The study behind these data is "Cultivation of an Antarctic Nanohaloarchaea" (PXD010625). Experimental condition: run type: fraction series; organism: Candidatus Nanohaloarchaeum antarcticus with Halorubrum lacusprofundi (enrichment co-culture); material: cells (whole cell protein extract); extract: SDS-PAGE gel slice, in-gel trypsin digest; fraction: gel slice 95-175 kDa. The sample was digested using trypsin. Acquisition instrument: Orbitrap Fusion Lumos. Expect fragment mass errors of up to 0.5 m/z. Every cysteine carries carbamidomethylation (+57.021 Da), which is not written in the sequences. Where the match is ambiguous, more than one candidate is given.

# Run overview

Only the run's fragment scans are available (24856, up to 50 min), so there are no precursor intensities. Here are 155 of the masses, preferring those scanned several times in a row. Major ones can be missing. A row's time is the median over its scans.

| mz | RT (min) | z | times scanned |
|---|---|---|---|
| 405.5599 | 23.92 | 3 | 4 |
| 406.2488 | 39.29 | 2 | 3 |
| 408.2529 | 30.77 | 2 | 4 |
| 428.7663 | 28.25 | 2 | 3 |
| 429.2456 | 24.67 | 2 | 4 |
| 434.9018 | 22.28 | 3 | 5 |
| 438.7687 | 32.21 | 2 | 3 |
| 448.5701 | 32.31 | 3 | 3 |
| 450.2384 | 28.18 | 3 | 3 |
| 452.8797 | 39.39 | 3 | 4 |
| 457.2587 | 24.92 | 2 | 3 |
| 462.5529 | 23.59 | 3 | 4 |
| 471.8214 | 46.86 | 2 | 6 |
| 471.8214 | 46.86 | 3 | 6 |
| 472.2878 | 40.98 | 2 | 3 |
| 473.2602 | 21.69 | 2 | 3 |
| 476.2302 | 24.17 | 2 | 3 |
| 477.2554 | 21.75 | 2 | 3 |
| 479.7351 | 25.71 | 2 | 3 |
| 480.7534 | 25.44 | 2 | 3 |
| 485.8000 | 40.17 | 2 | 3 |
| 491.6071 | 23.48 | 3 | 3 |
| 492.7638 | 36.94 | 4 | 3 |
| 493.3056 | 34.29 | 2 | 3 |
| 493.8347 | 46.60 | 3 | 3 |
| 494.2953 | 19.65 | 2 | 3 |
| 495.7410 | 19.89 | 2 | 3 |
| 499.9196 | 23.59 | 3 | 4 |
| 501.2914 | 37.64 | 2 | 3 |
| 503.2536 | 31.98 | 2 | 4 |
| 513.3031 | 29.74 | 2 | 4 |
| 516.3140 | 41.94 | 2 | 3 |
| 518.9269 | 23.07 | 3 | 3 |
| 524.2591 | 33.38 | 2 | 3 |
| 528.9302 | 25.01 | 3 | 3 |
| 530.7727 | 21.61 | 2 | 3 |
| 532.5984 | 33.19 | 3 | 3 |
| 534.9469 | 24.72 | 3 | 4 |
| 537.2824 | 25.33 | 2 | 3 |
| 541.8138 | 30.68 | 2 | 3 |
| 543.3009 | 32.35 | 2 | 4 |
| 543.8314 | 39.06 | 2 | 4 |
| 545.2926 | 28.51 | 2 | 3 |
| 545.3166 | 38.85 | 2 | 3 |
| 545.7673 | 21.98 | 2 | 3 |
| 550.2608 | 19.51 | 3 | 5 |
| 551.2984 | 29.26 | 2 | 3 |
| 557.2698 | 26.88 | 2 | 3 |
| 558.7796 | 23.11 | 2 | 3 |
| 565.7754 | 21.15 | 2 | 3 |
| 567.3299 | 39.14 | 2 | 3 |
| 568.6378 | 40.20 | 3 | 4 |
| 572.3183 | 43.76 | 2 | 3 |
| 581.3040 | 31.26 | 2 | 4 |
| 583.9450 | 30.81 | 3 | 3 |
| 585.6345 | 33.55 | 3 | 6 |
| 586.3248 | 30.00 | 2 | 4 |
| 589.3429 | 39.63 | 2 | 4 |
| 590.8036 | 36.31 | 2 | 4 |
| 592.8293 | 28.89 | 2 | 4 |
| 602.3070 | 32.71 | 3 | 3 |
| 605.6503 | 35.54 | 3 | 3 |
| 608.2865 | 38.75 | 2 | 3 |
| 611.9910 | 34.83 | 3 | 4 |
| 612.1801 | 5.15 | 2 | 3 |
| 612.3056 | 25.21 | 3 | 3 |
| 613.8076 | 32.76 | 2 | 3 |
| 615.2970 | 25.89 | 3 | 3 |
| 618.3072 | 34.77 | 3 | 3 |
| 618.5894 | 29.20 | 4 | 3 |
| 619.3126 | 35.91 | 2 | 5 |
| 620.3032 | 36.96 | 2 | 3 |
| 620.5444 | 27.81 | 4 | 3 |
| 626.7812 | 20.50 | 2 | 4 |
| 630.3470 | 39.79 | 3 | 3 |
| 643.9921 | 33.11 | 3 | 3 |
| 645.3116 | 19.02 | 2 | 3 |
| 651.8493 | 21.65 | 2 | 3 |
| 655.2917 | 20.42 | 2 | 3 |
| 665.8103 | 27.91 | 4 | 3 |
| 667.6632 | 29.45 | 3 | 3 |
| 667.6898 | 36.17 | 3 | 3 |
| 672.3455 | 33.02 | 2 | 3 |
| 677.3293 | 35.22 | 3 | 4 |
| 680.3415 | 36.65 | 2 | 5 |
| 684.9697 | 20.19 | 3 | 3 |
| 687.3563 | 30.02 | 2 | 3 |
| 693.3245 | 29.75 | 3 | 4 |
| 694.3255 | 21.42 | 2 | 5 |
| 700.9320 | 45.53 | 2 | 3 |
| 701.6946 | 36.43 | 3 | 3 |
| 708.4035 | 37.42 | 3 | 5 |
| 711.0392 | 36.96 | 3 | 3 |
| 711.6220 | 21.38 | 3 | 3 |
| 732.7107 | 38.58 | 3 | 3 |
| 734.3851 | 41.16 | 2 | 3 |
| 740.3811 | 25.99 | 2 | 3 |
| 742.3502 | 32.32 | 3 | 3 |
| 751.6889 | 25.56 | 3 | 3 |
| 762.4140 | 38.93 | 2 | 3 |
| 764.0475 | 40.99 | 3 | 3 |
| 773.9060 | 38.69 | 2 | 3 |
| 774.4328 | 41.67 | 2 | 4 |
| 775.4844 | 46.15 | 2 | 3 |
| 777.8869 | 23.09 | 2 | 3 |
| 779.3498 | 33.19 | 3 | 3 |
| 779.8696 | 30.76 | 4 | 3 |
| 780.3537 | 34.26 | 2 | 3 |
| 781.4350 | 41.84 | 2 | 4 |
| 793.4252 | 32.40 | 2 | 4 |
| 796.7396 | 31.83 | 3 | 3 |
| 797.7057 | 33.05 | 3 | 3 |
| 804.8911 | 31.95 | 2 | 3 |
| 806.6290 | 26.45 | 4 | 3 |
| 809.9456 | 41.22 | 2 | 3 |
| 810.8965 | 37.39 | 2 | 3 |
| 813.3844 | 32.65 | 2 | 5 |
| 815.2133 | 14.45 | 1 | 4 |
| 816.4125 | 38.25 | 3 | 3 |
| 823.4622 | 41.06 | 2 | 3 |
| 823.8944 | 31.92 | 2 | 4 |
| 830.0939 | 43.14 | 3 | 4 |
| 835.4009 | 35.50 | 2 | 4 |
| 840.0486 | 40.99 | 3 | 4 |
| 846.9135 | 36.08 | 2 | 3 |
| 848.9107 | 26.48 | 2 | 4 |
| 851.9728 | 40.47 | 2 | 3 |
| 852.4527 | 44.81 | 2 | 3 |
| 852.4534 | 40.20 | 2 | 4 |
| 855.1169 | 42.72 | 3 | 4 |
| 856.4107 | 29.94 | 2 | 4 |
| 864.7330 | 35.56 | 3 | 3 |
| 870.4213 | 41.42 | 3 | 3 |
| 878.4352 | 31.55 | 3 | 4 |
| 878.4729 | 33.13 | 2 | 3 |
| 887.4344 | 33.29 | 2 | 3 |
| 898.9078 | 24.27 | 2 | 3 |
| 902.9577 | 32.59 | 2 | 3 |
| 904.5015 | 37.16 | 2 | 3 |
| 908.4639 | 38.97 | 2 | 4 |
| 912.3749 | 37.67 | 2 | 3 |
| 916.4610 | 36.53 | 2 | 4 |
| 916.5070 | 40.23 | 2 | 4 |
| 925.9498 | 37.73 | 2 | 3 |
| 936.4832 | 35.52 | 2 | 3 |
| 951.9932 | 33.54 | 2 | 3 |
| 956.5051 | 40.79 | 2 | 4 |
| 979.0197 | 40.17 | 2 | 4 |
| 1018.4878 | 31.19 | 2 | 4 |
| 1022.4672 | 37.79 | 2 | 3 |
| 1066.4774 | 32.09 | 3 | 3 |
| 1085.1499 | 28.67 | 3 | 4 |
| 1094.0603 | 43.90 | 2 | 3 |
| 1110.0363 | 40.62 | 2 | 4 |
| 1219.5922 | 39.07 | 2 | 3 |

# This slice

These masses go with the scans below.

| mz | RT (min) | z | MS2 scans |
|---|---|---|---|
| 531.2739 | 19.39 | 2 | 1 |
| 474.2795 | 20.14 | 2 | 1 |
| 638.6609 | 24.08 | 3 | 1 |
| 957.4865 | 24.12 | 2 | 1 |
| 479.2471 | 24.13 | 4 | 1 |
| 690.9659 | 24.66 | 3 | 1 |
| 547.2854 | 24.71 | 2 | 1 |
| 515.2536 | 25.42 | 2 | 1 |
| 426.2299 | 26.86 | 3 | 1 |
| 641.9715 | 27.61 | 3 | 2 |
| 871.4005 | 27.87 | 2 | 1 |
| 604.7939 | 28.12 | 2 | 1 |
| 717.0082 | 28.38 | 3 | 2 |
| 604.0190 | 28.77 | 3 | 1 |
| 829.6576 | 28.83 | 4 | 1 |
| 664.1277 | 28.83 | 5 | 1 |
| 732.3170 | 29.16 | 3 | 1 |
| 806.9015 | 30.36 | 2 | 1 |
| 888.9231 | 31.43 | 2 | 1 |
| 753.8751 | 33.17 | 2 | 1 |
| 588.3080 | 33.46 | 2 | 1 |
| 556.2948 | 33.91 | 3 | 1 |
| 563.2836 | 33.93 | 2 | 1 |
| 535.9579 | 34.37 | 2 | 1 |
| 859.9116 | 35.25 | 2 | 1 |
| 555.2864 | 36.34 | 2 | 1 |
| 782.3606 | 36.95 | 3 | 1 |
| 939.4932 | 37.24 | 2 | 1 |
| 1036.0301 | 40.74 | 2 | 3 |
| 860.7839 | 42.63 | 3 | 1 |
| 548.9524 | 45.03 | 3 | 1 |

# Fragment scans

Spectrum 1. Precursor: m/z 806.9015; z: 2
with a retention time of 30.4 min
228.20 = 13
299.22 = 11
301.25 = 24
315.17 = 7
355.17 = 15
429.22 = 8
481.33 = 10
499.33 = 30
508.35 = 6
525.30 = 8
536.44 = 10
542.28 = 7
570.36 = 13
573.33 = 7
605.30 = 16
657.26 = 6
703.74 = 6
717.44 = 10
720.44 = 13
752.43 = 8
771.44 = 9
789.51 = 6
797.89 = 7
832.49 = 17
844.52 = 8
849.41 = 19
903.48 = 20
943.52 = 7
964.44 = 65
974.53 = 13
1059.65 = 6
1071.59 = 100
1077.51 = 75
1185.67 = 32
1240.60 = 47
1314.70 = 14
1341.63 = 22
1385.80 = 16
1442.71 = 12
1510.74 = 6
Ions assigned: {"1071.59": "y11+", "1185.67": "y12+", "499.33": "y5+", "301.25": "y3+", "903.48": "y9+", "832.49": "y8+", "1385.80": "y14+", "1314.70": "y13+", "570.36": "y6+", "974.53": "y10+", "228.20": "b2+", "299.22": "b3+", "717.44": "y7+", "536.44": "y11++", "481.33": "y5-H2O+", "525.30": "b5-NH3+", "542.28": "b5+", "797.89": "precursor-H2O++"}
Possible sequences:
1. INAENPAADFAPTPGK (0.99)

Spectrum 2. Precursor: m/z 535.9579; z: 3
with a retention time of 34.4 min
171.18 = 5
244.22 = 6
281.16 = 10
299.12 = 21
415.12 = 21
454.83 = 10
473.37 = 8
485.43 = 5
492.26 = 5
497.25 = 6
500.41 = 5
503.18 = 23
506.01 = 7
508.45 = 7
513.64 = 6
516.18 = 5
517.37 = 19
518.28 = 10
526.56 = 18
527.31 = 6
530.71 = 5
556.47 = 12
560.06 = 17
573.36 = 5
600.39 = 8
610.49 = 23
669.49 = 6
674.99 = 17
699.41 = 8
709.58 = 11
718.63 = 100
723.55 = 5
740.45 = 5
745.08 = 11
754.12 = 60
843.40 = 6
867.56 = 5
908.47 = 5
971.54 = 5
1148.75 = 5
Ions assigned: {"718.63": "y12++", "754.12": "y13++", "610.49": "y10++", "503.18": "y8++ or y13+++", "517.37": "b10++", "674.99": "y11++", "560.06": "y9++", "556.47": "y4-NH3+", "745.08": "y13-H2O++", "709.58": "y12-H2O++", "473.37": "y12-H2O+++", "508.45": "b10-H2O++", "171.18": "b2+", "573.36": "y4+"}
Possible sequences:
1. VASETLGFLDRELR (0.99)

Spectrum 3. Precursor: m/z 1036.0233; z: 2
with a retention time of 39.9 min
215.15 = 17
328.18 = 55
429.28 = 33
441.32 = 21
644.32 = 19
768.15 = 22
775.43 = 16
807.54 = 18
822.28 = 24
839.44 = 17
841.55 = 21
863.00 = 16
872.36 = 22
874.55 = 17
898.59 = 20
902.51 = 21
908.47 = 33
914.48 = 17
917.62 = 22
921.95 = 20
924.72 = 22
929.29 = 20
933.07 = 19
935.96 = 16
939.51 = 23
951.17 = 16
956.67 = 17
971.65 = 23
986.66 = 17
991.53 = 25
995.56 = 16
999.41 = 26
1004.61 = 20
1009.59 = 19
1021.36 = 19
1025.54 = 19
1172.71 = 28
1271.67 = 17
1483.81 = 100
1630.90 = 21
Ions assigned: {"1483.81": "y14+", "328.18": "b3+", "429.28": "y5+", "908.47": "y9+", "1172.71": "y11+", "991.53": "y10-H2O+", "872.36": "y16++", "1630.90": "y15+", "441.32": "b4+", "929.29": "y17++", "1009.59": "y10+", "644.32": "y7+", "807.54": "y8+", "215.15": "b2+", "1271.67": "y12+"}
Possible sequences:
1. DVLLFPDVYTTYTNPGAGK (0.99)

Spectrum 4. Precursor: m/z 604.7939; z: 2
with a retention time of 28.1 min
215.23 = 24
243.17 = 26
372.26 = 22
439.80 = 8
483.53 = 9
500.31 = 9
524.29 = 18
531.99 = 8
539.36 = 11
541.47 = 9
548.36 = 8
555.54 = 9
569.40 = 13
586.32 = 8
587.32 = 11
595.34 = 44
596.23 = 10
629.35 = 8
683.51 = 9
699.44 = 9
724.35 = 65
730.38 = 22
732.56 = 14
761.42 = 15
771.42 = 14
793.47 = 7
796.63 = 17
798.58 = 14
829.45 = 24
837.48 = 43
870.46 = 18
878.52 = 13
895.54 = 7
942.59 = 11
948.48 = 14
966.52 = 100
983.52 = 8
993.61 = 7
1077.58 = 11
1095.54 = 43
Ions assigned: {"966.52": "y8+", "724.35": "y6+", "595.34": "y5+", "1095.54": "y9+", "837.48": "y7+", "243.17": "b2+", "215.23": "a2+", "372.26": "b3+", "524.29": "y4+", "948.48": "y8-H2O+", "1077.58": "y9-H2O+", "596.23": "y5+ iso1", "586.32": "a5+", "548.36": "y9++"}
Possible sequences:
1. IEELEAYEGR (0.99)

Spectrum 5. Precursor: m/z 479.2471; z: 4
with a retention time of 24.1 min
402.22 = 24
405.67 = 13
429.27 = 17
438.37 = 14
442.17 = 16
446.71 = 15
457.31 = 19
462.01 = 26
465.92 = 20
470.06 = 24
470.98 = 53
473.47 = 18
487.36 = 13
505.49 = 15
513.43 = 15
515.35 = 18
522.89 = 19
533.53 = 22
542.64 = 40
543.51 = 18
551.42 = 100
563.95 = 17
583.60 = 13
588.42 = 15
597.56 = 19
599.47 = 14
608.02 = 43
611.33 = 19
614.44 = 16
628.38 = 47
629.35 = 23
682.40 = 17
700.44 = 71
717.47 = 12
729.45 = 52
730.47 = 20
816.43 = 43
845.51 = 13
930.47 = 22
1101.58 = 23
Ions assigned: {"551.42": "y11++", "700.44": "b8+ or y15++", "729.45": "y7+", "628.38": "y6+", "608.02": "y12++", "816.43": "y8+", "402.22": "b4+", "1101.58": "y11+", "930.47": "y9+", "730.47": "y7+ iso1", "465.92": "y9++", "611.33": "b7-H2O+ or y6-NH3+", "522.89": "y10++", "515.35": "b5+", "682.40": "b8-H2O+", "487.36": "a5+"}
Possible sequences:
1. DKSAIGGAIGNNSTGSHSLK (0.99)

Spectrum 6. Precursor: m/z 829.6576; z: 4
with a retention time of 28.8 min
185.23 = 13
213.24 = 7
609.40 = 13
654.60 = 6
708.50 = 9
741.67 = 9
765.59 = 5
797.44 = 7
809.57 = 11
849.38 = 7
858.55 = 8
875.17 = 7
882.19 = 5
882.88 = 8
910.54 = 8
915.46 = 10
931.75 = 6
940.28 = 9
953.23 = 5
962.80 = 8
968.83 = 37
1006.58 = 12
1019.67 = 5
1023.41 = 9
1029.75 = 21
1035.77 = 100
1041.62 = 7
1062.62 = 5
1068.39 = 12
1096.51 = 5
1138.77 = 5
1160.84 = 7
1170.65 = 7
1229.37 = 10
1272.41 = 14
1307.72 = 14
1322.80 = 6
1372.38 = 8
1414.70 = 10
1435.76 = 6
Ions assigned: {"968.83": "y26+++", "1307.72": "y11+", "1272.41": "y22++", "185.23": "a2+", "1006.58": "y27+++", "1068.39": "y29+++", "1229.37": "y21++", "1023.41": "y9-H2O+ or b28+++", "910.54": "y24+++", "962.80": "y26-H2O+++ or y26-NH3+++", "1170.65": "y10+", "1160.84": "y20++", "875.17": "y15++", "213.24": "b2+", "1041.62": "y9+", "797.44": "y7+", "654.60": "y11++", "1435.76": "y12+", "931.75": "y16++", "1096.51": "y19++"}
Possible sequences:
1. IVSLSSNASHENSQIEAIQHEDEHEAVLTK (0.99)

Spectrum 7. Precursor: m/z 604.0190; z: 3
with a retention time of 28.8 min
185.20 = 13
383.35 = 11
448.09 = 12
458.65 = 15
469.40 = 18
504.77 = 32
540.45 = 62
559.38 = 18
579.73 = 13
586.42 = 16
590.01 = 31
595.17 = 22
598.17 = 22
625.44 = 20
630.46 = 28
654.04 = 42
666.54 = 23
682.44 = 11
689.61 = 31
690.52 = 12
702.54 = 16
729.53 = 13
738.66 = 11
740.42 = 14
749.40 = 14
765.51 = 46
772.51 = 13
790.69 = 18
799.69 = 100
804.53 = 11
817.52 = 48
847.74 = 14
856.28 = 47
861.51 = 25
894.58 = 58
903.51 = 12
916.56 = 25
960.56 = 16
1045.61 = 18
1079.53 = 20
Ions assigned: {"799.69": "y15++", "894.58": "b8+", "817.52": "y8+", "856.28": "y16++", "765.51": "b7+", "504.77": "y14+++", "916.56": "y9+", "666.54": "b6+", "598.17": "precursor-H2O+++", "1045.61": "y10+", "790.69": "y15-H2O++", "702.54": "y7+", "458.65": "y9++", "740.42": "b14++", "185.20": "a2+", "448.09": "b8++", "383.35": "b7++"}
Possible sequences:
1. VLSRPLVEVDDAKGLAK (0.99)

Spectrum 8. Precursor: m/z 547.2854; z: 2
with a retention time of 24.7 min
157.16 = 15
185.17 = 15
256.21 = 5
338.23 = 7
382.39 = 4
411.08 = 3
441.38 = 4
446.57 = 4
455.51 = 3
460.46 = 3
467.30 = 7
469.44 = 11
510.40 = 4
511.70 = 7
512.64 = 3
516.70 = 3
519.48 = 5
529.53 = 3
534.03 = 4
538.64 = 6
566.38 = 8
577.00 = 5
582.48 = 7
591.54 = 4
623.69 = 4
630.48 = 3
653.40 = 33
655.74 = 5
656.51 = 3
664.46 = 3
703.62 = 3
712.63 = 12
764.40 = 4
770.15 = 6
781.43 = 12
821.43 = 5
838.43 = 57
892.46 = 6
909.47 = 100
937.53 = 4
Ions assigned: {"909.47": "y8+", "838.43": "y7+", "653.40": "y5+", "185.17": "b2+", "157.16": "a2+ or y1-H2O+", "781.43": "y6+", "566.38": "y4+", "467.30": "y3+", "338.23": "y2+", "892.46": "y8-NH3+", "821.43": "y7-NH3+", "256.21": "b3+", "764.40": "y6-NH3+", "510.40": "b6-H2O+", "441.38": "b5+"}
Possible sequences:
1. ALAGQSVEYR (0.99)

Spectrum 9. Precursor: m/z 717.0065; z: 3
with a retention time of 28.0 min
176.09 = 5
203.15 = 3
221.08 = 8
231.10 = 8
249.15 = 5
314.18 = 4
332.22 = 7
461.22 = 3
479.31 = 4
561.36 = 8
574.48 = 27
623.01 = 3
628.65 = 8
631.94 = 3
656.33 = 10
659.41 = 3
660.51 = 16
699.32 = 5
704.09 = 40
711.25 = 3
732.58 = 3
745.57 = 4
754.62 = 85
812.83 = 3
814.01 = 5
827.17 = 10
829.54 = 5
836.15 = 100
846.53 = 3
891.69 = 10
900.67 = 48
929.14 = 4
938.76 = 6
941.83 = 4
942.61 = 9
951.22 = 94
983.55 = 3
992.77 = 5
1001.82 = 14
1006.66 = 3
Ions assigned: {"836.15": "y15++", "951.22": "y17++", "754.62": "y14++", "900.67": "y16++", "704.09": "y13++", "574.48": "y10++", "660.51": "y12++", "1001.82": "y18++", "827.17": "y15-H2O++", "891.69": "y16-H2O++", "628.65": "y17-H2O+++ or y17-NH3+++", "561.36": "y4+", "231.10": "b2-H2O+", "221.08": "a2+", "332.22": "b3-H2O+", "249.15": "b2+", "314.18": "y2-NH3+", "479.31": "b4+", "659.41": "y5-NH3+", "711.25": "precursor-H2O+++", "846.53": "y7+", "631.94": "y11++", "461.22": "b4-H2O+"}
Possible sequences:
1. FTTEYTSGDSTIAVDETRR (0.99)

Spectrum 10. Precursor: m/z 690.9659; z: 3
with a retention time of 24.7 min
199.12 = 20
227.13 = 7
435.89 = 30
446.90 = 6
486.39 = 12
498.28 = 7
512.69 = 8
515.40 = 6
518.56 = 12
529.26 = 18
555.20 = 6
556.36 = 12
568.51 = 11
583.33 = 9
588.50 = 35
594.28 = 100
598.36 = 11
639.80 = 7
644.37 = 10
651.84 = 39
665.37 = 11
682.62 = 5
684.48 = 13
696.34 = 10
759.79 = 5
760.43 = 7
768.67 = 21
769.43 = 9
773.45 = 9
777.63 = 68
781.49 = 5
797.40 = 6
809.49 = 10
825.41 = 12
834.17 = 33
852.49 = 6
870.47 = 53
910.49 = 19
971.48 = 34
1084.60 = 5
Ions assigned: -
Possible sequences: not identified

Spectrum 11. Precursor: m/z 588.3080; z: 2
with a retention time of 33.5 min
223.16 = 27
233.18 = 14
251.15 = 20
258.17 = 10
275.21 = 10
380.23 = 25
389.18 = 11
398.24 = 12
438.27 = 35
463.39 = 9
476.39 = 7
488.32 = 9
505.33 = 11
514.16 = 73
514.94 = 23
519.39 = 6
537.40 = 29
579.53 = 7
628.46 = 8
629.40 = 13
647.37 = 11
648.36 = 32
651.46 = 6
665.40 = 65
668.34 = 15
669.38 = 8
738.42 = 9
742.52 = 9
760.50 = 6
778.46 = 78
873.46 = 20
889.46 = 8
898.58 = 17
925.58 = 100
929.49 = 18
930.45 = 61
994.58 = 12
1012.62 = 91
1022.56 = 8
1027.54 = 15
Ions assigned: {"925.58": "y7+", "1012.62": "y8+", "778.46": "y6+", "665.40": "y5+", "438.27": "y3+", "648.36": "y5-NH3+", "537.40": "y4+", "223.16": "a2+", "380.23": "b3-H2O+", "251.15": "b2+", "873.46": "a7+", "233.18": "b2-H2O+", "398.24": "b3+", "994.58": "y8-H2O+", "647.37": "y5-H2O+", "275.21": "y2+", "258.17": "y2-NH3+", "738.42": "b6+", "463.39": "y7++", "579.53": "precursor-H2O++", "760.50": "y6-H2O+", "519.39": "y4-H2O+"}
Possible sequences:
1. YSFLQVYQK (0.99)

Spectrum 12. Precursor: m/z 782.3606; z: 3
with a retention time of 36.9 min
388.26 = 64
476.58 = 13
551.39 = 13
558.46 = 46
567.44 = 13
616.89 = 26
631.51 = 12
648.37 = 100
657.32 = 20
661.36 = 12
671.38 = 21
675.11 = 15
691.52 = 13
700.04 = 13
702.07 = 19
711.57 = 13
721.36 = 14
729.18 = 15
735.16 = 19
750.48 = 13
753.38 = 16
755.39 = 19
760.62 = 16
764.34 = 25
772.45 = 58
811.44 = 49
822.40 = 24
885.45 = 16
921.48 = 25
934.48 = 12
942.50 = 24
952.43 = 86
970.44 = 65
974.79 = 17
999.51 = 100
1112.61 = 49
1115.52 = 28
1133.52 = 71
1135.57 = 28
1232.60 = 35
Ions assigned: {"999.51": "y9+", "648.37": "y6+", "952.43": "b9-H2O+", "1133.52": "b10+", "970.44": "b9+", "388.26": "y4+", "772.45": "b7+", "811.44": "y7+", "1112.61": "y10+", "558.46": "b10-H2O++", "1232.60": "b11+", "1115.52": "b10-H2O+", "616.89": "b11++", "942.50": "y8+", "657.32": "b6+", "702.07": "b13++", "567.44": "b10++", "551.39": "y5+"}
Possible sequences:
1. TPDEVDDPTYVLGMYPYPSGK as its M+1 isotope (0.99)

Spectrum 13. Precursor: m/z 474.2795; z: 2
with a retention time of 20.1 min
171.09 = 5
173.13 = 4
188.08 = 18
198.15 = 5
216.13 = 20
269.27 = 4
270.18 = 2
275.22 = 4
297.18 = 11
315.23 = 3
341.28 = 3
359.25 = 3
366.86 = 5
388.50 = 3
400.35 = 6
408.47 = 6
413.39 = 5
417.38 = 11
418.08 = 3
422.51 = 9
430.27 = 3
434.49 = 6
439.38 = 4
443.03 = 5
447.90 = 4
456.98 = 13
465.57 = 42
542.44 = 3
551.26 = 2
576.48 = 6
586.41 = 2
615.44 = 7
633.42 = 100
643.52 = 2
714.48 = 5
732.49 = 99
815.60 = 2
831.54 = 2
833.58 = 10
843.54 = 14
Ions assigned: {"633.42": "y6+", "732.49": "y7+", "465.57": "precursor-H2O++", "216.13": "b2+", "188.08": "a2+", "297.18": "b3-H2O+", "417.38": "y8++", "833.58": "y8+", "615.44": "y6-H2O+", "576.48": "y5+", "366.86": "y7++", "198.15": "b2-H2O+", "714.48": "y7-H2O+", "275.22": "y2+", "315.23": "b3+", "542.44": "b6-H2O+", "815.60": "y8-H2O+"}
Possible sequences:
1. NTVGTSLKK (0.99)

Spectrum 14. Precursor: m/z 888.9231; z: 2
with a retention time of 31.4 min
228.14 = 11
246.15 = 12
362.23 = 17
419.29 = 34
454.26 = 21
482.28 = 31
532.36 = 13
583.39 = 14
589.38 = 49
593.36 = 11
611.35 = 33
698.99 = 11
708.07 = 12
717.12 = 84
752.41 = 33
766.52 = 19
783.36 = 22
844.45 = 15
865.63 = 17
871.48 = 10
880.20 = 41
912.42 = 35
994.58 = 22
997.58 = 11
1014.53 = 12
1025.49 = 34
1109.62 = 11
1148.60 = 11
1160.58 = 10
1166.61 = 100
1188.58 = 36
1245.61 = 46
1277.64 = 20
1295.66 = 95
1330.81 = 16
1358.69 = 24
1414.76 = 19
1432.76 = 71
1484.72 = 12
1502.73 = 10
Ions assigned: {"1166.61": "y11+", "1295.66": "y12+", "717.12": "y13++", "1432.76": "y13+", "589.38": "y6+", "1245.61": "b12+", "880.20": "precursor-H2O++", "1188.58": "b11+", "912.42": "b9+", "419.29": "y4+", "1025.49": "b10+", "752.41": "y7+", "611.35": "b6+", "482.28": "b5+", "1358.69": "b13+", "994.58": "y9+", "783.36": "b8+", "454.26": "a5+", "1277.64": "y12-H2O+", "1414.76": "y13-H2O+", "766.52": "y14++", "362.23": "y3+", "865.63": "y8+", "583.39": "a6+", "532.36": "y5+", "708.07": "y13-H2O++", "246.15": "b3+", "1484.72": "b15-H2O+", "1148.60": "y11-H2O+", "228.14": "b3-H2O+", "593.36": "b6-H2O+", "1109.62": "y10+", "1160.58": "a11+", "1502.73": "b15+"}
Possible sequences:
1. SGTVHEGDELYGIGSQK (0.99)

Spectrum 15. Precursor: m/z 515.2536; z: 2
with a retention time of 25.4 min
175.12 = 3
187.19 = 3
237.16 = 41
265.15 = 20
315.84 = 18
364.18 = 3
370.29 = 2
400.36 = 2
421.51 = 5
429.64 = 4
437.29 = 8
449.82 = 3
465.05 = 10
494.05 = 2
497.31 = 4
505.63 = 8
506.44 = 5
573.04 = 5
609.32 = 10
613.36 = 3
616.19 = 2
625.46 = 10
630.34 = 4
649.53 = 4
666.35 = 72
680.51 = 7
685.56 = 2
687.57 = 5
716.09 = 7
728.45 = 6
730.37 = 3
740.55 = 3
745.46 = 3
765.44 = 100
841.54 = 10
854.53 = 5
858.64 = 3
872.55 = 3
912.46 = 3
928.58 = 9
Ions assigned: {"765.44": "y7+", "666.35": "y6+", "237.16": "a2+", "265.15": "b2+", "609.32": "y5+", "465.05": "y8++", "928.58": "y8+", "437.29": "y3+", "175.12": "y1+", "364.18": "b3+"}
Possible sequences:
1. TYVGGDVYR (0.99)

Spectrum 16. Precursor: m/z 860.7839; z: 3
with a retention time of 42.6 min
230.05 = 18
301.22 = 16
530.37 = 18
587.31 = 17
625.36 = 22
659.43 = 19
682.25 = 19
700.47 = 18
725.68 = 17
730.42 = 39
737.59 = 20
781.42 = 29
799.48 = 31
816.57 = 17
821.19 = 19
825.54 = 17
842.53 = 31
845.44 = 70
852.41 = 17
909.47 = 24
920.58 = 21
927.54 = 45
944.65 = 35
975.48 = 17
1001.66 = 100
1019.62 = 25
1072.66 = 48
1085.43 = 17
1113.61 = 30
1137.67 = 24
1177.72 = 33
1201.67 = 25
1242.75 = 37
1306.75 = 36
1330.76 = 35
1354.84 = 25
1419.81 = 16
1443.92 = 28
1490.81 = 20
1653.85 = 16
Ions assigned: {"1001.66": "y9+", "845.44": "y7+", "1072.66": "y10+", "927.54": "b9+", "730.42": "y6+", "944.65": "y8+", "1330.76": "y12+", "799.48": "b8+", "781.42": "b8-H2O+ or b15-H2O++", "1443.92": "y13+", "1201.67": "y11+", "909.47": "b9-H2O+", "1137.67": "b11+", "625.36": "b6-H2O+", "1490.81": "b14-H2O+", "659.43": "y5+", "700.47": "b7+", "530.37": "y4+", "1653.85": "y15+"}
Possible sequences:
1. ELGETIGVQPIIEEAGVDAELLER (0.99)

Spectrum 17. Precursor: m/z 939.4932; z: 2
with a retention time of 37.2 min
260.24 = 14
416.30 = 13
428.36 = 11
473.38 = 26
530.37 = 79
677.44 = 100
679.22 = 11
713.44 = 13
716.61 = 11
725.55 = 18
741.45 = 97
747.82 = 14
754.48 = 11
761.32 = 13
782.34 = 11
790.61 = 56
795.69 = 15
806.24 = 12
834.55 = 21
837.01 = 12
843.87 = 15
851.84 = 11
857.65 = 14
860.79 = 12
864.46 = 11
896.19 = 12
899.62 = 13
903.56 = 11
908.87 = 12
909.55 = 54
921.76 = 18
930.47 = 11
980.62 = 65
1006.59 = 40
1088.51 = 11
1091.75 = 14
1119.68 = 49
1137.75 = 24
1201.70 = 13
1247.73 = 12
Ions assigned: -
Possible sequences: no peptide assigned

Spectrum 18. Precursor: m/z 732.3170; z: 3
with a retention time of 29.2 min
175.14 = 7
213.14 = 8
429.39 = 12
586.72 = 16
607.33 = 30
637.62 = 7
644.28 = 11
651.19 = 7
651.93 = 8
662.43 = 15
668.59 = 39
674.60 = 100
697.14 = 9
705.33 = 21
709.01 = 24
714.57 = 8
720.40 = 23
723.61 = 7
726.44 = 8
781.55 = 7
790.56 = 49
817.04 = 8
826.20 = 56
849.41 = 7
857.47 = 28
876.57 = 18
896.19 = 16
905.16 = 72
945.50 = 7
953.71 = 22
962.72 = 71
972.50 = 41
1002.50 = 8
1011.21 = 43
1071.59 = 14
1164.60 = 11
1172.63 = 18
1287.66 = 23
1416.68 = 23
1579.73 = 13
Ions assigned: {"674.60": "y18+++", "905.16": "y16++", "962.72": "y17++", "826.20": "y14++", "790.56": "y13++", "1011.21": "y18++ or b19++", "972.50": "y8+", "607.33": "y5+", "857.47": "y7+", "709.01": "y12++", "720.40": "y6+", "1287.66": "y11+", "1416.68": "y12+", "953.71": "y17-H2O++", "876.57": "y15++", "1172.63": "y10+", "586.72": "y10++", "896.19": "y16-H2O++", "1071.59": "y9+", "1579.73": "y13+", "429.39": "y7++", "644.28": "y11++", "817.04": "y14-H2O++", "726.44": "precursor-H2O+++", "781.55": "y13-H2O++"}
Possible sequences:
1. SSPDGTAYEDTVDHLSESER (0.99)

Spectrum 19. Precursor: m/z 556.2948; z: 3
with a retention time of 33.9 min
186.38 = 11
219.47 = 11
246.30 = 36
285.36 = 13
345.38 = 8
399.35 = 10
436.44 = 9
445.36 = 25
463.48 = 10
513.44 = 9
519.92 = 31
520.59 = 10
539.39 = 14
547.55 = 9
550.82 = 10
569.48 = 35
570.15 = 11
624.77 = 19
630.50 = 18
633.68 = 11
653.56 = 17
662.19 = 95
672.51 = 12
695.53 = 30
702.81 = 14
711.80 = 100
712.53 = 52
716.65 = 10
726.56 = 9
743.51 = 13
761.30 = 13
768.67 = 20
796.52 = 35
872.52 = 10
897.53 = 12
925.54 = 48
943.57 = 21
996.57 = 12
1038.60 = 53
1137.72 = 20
Ions assigned: {"711.80": "y14++ or b14++", "662.19": "y13++", "1038.60": "y10+", "925.54": "y9+", "246.30": "y2+", "796.52": "y8+", "569.48": "y11++", "519.92": "y10++", "695.53": "y7+", "445.36": "y5+", "1137.72": "y11+", "768.67": "y15++", "633.68": "y12++", "463.48": "y9++", "436.44": "b8++", "345.38": "b3+"}
Possible sequences:
1. MNVGQVLETHLGAAAR (0.99)

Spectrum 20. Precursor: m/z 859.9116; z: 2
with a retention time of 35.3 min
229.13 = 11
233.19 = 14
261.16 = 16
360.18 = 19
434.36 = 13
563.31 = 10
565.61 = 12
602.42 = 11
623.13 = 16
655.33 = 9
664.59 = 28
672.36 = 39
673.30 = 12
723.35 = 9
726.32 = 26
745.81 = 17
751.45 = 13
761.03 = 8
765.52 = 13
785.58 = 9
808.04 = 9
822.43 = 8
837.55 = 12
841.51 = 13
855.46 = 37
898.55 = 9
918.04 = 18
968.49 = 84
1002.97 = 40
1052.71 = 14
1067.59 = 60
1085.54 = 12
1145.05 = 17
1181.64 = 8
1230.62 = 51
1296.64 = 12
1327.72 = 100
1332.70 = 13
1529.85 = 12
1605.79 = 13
Ions assigned: {"1327.72": "y11+", "968.49": "y8+", "1067.59": "y9+", "1230.62": "y10+", "855.46": "y7+", "664.59": "y11++", "726.32": "y6+", "745.81": "y12++", "751.45": "b6+", "434.36": "y4+", "1605.79": "y13+", "229.13": "b2+", "563.31": "y5+", "723.35": "a6+", "655.33": "y11-H2O++"}
Possible sequences:
1. IDYPYVLEYESEAK (0.99)

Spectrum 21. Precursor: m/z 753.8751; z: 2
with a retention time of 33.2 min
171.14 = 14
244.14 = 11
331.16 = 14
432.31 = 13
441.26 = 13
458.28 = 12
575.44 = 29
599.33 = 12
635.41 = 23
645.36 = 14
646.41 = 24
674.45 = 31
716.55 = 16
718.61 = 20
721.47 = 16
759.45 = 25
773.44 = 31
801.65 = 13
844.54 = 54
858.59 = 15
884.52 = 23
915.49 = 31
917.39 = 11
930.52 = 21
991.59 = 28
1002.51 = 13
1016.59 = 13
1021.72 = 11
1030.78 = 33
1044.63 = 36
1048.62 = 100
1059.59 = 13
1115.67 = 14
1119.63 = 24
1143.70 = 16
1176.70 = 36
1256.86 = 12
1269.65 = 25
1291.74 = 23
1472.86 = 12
Ions assigned: {"1048.62": "y10+", "844.54": "y8+", "1176.70": "y12+", "674.45": "y6+", "773.44": "y7+", "575.44": "y5+", "991.59": "y9+", "646.41": "y13++", "1119.63": "y11+", "1291.74": "y13+", "331.16": "b4+", "645.36": "b8-H2O+", "441.26": "b6-H2O+"}
Possible sequences:
1. SGADGAGFAVVAEEVK (0.99)

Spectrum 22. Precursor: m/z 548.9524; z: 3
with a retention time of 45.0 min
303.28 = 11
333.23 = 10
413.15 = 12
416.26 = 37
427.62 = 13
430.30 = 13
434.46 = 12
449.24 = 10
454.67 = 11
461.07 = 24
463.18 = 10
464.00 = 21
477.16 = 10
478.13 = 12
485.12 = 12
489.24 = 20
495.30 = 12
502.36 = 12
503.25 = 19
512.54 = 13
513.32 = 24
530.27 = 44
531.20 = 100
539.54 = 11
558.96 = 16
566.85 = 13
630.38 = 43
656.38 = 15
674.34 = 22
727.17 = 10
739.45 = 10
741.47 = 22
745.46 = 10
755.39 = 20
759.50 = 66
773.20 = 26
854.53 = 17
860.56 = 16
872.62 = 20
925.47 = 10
Ions assigned: -
Possible sequences: no confident match

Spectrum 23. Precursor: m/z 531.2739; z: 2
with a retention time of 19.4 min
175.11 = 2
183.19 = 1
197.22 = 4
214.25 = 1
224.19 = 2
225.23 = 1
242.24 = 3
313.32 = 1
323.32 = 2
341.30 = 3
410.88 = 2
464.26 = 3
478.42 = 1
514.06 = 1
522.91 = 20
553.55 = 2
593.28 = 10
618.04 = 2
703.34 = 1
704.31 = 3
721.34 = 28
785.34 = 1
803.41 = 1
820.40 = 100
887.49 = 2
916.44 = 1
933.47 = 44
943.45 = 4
Ions assigned: {"820.40": "y6+", "933.47": "y7+", "721.34": "y5+", "593.28": "y4+", "704.31": "y5-NH3+", "464.26": "y3+", "341.30": "b3+", "242.24": "b2+", "323.32": "b3-H2O+", "887.49": "b7+", "175.11": "y1+", "313.32": "a3+", "214.25": "a2+"}
Possible sequences:
1. KIVQECER (0.95)

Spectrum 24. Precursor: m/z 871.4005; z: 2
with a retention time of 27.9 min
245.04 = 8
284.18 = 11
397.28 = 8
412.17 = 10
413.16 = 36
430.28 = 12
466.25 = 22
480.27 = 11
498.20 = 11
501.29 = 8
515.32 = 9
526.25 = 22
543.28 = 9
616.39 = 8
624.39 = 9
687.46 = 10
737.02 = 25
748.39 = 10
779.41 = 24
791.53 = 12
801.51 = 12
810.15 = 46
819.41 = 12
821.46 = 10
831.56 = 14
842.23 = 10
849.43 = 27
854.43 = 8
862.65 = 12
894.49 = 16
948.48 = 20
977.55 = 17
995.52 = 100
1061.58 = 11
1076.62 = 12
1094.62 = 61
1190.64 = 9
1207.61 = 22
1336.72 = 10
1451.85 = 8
Ions assigned: -
Possible sequences: unknown

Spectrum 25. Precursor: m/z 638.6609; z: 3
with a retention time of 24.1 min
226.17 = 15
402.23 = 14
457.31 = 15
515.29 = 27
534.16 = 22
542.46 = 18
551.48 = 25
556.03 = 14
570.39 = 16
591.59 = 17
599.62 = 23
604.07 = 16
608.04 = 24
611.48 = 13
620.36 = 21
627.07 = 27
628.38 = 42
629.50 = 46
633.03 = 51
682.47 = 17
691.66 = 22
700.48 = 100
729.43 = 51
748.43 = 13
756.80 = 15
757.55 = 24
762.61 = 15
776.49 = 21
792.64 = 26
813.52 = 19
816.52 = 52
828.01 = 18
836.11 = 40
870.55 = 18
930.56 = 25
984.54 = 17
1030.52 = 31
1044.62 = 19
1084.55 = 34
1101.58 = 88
The same neutral mass as scan 5, at another charge and at about the same time. Shared peaks include scan 5's b5+, y6+, y7+, y8+, y9+, y11+, y11++ and y12++.
Ions assigned: {"700.48": "b8+ or y15++", "1101.58": "y11+", "816.52": "y8+", "633.03": "precursor-H2O+++", "729.43": "y7+", "629.50": "b7+", "628.38": "y6+", "836.11": "y18++", "515.29": "b5+", "792.64": "y17++", "930.56": "y9+", "551.48": "y11++", "608.04": "y12++", "691.66": "y15-H2O++", "1044.62": "y10+", "813.52": "b9+", "870.55": "b10+", "828.01": "b18++", "542.46": "y11-H2O++", "984.54": "b11+", "682.47": "b8-H2O+", "756.80": "y16++", "226.17": "b2-H2O+", "402.23": "b4+", "611.48": "b7-H2O+ or y6-NH3+"}
Possible sequences:
1. DKSAIGGAIGNNSTGSHSLK (0.99)

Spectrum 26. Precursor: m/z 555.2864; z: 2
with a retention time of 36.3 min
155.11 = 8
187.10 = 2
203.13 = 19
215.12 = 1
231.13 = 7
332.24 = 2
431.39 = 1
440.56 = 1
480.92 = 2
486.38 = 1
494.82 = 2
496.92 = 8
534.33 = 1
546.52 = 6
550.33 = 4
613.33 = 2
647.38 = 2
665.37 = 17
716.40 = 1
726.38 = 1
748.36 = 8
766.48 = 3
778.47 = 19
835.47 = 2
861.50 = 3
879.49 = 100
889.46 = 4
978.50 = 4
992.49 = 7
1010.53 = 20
Ions assigned: {"879.49": "y7+", "1010.53": "y8+", "778.47": "y6+", "203.13": "a2+", "665.37": "y5+", "496.92": "y8-H2O++", "992.49": "y8-H2O+", "231.13": "b2+", "546.52": "precursor-H2O++", "550.33": "y4+", "978.50": "b8+", "861.50": "y7-H2O+", "835.47": "a7+", "332.24": "b3+", "647.38": "y5-H2O+", "716.40": "b6+"}
Possible sequences:
1. VMTLDRFDL (0.99)

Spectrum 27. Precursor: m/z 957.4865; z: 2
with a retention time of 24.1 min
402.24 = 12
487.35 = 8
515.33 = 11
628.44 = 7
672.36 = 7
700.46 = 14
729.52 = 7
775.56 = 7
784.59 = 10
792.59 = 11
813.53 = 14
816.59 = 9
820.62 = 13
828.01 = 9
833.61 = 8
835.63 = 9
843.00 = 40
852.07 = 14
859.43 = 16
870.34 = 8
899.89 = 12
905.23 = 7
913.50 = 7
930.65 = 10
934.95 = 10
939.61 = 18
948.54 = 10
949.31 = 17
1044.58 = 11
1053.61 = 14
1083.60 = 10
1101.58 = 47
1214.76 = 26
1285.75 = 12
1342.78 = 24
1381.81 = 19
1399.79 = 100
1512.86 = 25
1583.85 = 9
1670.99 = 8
The same neutral mass as scan 5, at another charge and at about the same time. The peaks in common include scan 5's b4+, b5+, y6+, y7+, y8+, y9+ and y11+.
Ions assigned: {"1399.79": "y15+", "1101.58": "y11+", "1214.76": "y12+", "1512.86": "y16+", "1342.78": "y14+", "1381.81": "y15-H2O+", "700.46": "b8+", "813.53": "b9+", "402.24": "b4+", "1285.75": "y13+", "515.33": "b5+", "792.59": "y17++", "1044.58": "y10+", "948.54": "precursor-H2O++", "1083.60": "y11-H2O+", "784.59": "b17++", "930.65": "y9+", "1583.85": "y17+", "828.01": "b18++", "816.59": "y8+", "487.35": "a5+", "1670.99": "y18+", "913.50": "y9-NH3+", "628.44": "y6+", "775.56": "b17-H2O++", "729.52": "y7+"}
Possible sequences:
1. DKSAIGGAIGNNSTGSHSLK (0.99)

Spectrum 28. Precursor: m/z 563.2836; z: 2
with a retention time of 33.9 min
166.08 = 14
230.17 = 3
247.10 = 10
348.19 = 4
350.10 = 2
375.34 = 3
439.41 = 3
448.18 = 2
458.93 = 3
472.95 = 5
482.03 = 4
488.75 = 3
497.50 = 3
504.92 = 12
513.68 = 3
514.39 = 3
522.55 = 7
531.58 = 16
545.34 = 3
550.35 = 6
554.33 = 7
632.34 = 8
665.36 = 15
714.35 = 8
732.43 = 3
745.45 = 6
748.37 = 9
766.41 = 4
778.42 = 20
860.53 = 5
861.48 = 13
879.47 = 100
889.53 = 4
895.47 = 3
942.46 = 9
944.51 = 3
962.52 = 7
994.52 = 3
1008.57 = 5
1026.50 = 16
Relative to scan 26, this peptide measures about 15.99 Da heavier. Recurring here: that scan's y4+, y5+, y6+ and y7+. Shifted by that mass: that scan's b3+ to 348.19, b6+ to 732.43, b8+ to 994.52, y8+ to 1026.50.
Ions assigned: {"879.47": "y7+", "778.42": "y6+", "1026.50": "y8+", "665.36": "y5+", "861.48": "b7-H2O+ or y7-H2O+", "504.92": "y8-H2O++", "247.10": "y2+ or b2+", "714.35": "b6-H2O+", "554.33": "precursor-H2O++", "550.35": "y4+", "1008.57": "y8-H2O+", "348.19": "b3+", "994.52": "b8+", "513.68": "y8++", "732.43": "b6+"}
Possible sequences:
1. VM[+15.9949]TLDRFDL (0.99)

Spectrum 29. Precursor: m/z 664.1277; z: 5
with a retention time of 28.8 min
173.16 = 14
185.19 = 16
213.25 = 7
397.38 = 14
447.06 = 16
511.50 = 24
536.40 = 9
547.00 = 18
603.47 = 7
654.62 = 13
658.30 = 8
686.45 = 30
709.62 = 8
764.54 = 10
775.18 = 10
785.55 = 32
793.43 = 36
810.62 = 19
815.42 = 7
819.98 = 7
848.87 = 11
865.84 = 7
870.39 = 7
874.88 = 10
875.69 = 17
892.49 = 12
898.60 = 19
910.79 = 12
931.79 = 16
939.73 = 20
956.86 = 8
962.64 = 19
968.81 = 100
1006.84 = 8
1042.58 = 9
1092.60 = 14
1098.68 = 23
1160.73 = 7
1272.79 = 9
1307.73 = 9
Ions assigned: {"968.81": "y26+++", "939.73": "y25+++", "810.62": "y14++", "931.79": "y16++", "185.19": "a2+", "910.79": "y24+++", "848.87": "b16++ or y22+++", "775.18": "y13++ or b15-H2O++", "874.88": "y15++", "1307.73": "y11+", "1272.79": "y22++", "865.84": "y15-H2O++", "1160.73": "y20++", "213.25": "b2+", "819.98": "y21+++"}
Possible sequences:
1. IVSLSSNASHENSQIEAIQHEDEHEAVLTK as its M+1 isotope (0.90)

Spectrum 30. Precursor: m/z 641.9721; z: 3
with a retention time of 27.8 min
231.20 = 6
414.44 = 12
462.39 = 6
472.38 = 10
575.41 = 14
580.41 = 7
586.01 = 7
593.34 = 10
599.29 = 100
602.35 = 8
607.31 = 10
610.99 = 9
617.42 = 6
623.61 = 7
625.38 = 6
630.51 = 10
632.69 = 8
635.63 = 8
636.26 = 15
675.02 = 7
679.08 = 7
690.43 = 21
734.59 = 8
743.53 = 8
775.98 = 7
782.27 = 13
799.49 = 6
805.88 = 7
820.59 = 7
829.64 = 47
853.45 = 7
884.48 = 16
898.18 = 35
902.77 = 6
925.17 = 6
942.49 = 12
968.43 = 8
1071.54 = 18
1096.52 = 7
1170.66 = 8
Ions assigned: {"599.29": "y15+++", "829.64": "y14++", "898.18": "y15++", "690.43": "y6+", "1071.54": "y9+", "575.41": "y5+", "942.49": "y8+", "414.44": "y7++", "1170.66": "y10+", "635.63": "precursor-H2O+++", "743.53": "y12++", "586.01": "y10++", "1096.52": "b9+", "820.59": "y14-H2O++", "679.08": "y11++", "675.02": "b11++", "462.39": "y4+", "617.42": "b10++"}
Possible sequences:
1. KHGDEWVEDHDLSSLR as its M+1 isotope (0.99)

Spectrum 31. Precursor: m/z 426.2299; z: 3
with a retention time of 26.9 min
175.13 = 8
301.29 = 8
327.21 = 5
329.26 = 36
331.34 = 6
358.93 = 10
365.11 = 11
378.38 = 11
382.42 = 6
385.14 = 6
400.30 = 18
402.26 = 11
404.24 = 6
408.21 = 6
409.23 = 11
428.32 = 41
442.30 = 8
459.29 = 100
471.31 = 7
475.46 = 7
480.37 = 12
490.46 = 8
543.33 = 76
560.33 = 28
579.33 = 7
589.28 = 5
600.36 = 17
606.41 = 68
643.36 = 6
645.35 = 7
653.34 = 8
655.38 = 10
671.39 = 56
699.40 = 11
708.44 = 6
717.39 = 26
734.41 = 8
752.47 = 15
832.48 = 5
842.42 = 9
Ions assigned: {"459.29": "y4+", "543.33": "b5+", "606.41": "y5+", "671.39": "b6+", "428.32": "b4+", "329.26": "b3+", "717.39": "y6-NH3+", "400.30": "a4+", "402.26": "y3+", "442.30": "y4-NH3+", "734.41": "y6+", "301.29": "a3+", "653.34": "b6-H2O+", "175.13": "y1+", "327.21": "b6-H2O++", "832.48": "y7-NH3+"}
Possible sequences:
1. RTAVDQFGNIR (0.99)

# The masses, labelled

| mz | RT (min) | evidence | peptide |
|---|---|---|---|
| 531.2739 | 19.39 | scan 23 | KIVQECER |
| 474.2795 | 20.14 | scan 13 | NTVGTSLKK |
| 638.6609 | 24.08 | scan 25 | DKSAIGGAIGNNSTGSHSLK |
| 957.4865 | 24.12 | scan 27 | DKSAIGGAIGNNSTGSHSLK |
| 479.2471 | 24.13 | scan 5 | DKSAIGGAIGNNSTGSHSLK |
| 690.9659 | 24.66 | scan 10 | not assigned |
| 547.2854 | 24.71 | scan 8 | ALAGQSVEYR |
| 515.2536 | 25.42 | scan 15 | TYVGGDVYR |
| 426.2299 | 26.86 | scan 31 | RTAVDQFGNIR |
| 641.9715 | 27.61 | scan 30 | KHGDEWVEDHDLSSLR as its M+1 isotope |
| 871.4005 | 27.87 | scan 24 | not assigned |
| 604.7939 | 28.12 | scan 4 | IEELEAYEGR |
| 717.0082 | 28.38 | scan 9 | FTTEYTSGDSTIAVDETRR |
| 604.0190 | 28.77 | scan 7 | VLSRPLVEVDDAKGLAK |
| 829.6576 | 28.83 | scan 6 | IVSLSSNASHENSQIEAIQHEDEHEAVLTK |
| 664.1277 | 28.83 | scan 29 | IVSLSSNASHENSQIEAIQHEDEHEAVLTK as its M+1 isotope |
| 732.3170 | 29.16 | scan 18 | SSPDGTAYEDTVDHLSESER |
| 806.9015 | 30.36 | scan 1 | INAENPAADFAPTPGK |
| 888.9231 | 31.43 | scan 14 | SGTVHEGDELYGIGSQK |
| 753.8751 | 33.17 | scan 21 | SGADGAGFAVVAEEVK |
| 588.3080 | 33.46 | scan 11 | YSFLQVYQK |
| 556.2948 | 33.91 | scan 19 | MNVGQVLETHLGAAAR |
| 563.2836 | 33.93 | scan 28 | VM[+15.9949]TLDRFDL |
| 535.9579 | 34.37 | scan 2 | VASETLGFLDRELR |
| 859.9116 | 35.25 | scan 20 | IDYPYVLEYESEAK |
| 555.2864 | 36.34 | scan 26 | VMTLDRFDL |
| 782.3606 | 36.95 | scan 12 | TPDEVDDPTYVLGMYPYPSGK as its M+1 isotope |
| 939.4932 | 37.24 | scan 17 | not assigned |
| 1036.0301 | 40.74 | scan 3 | DVLLFPDVYTTYTNPGAGK |
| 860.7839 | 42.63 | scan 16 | ELGETIGVQPIIEEAGVDAELLER |
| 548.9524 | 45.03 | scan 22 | not assigned |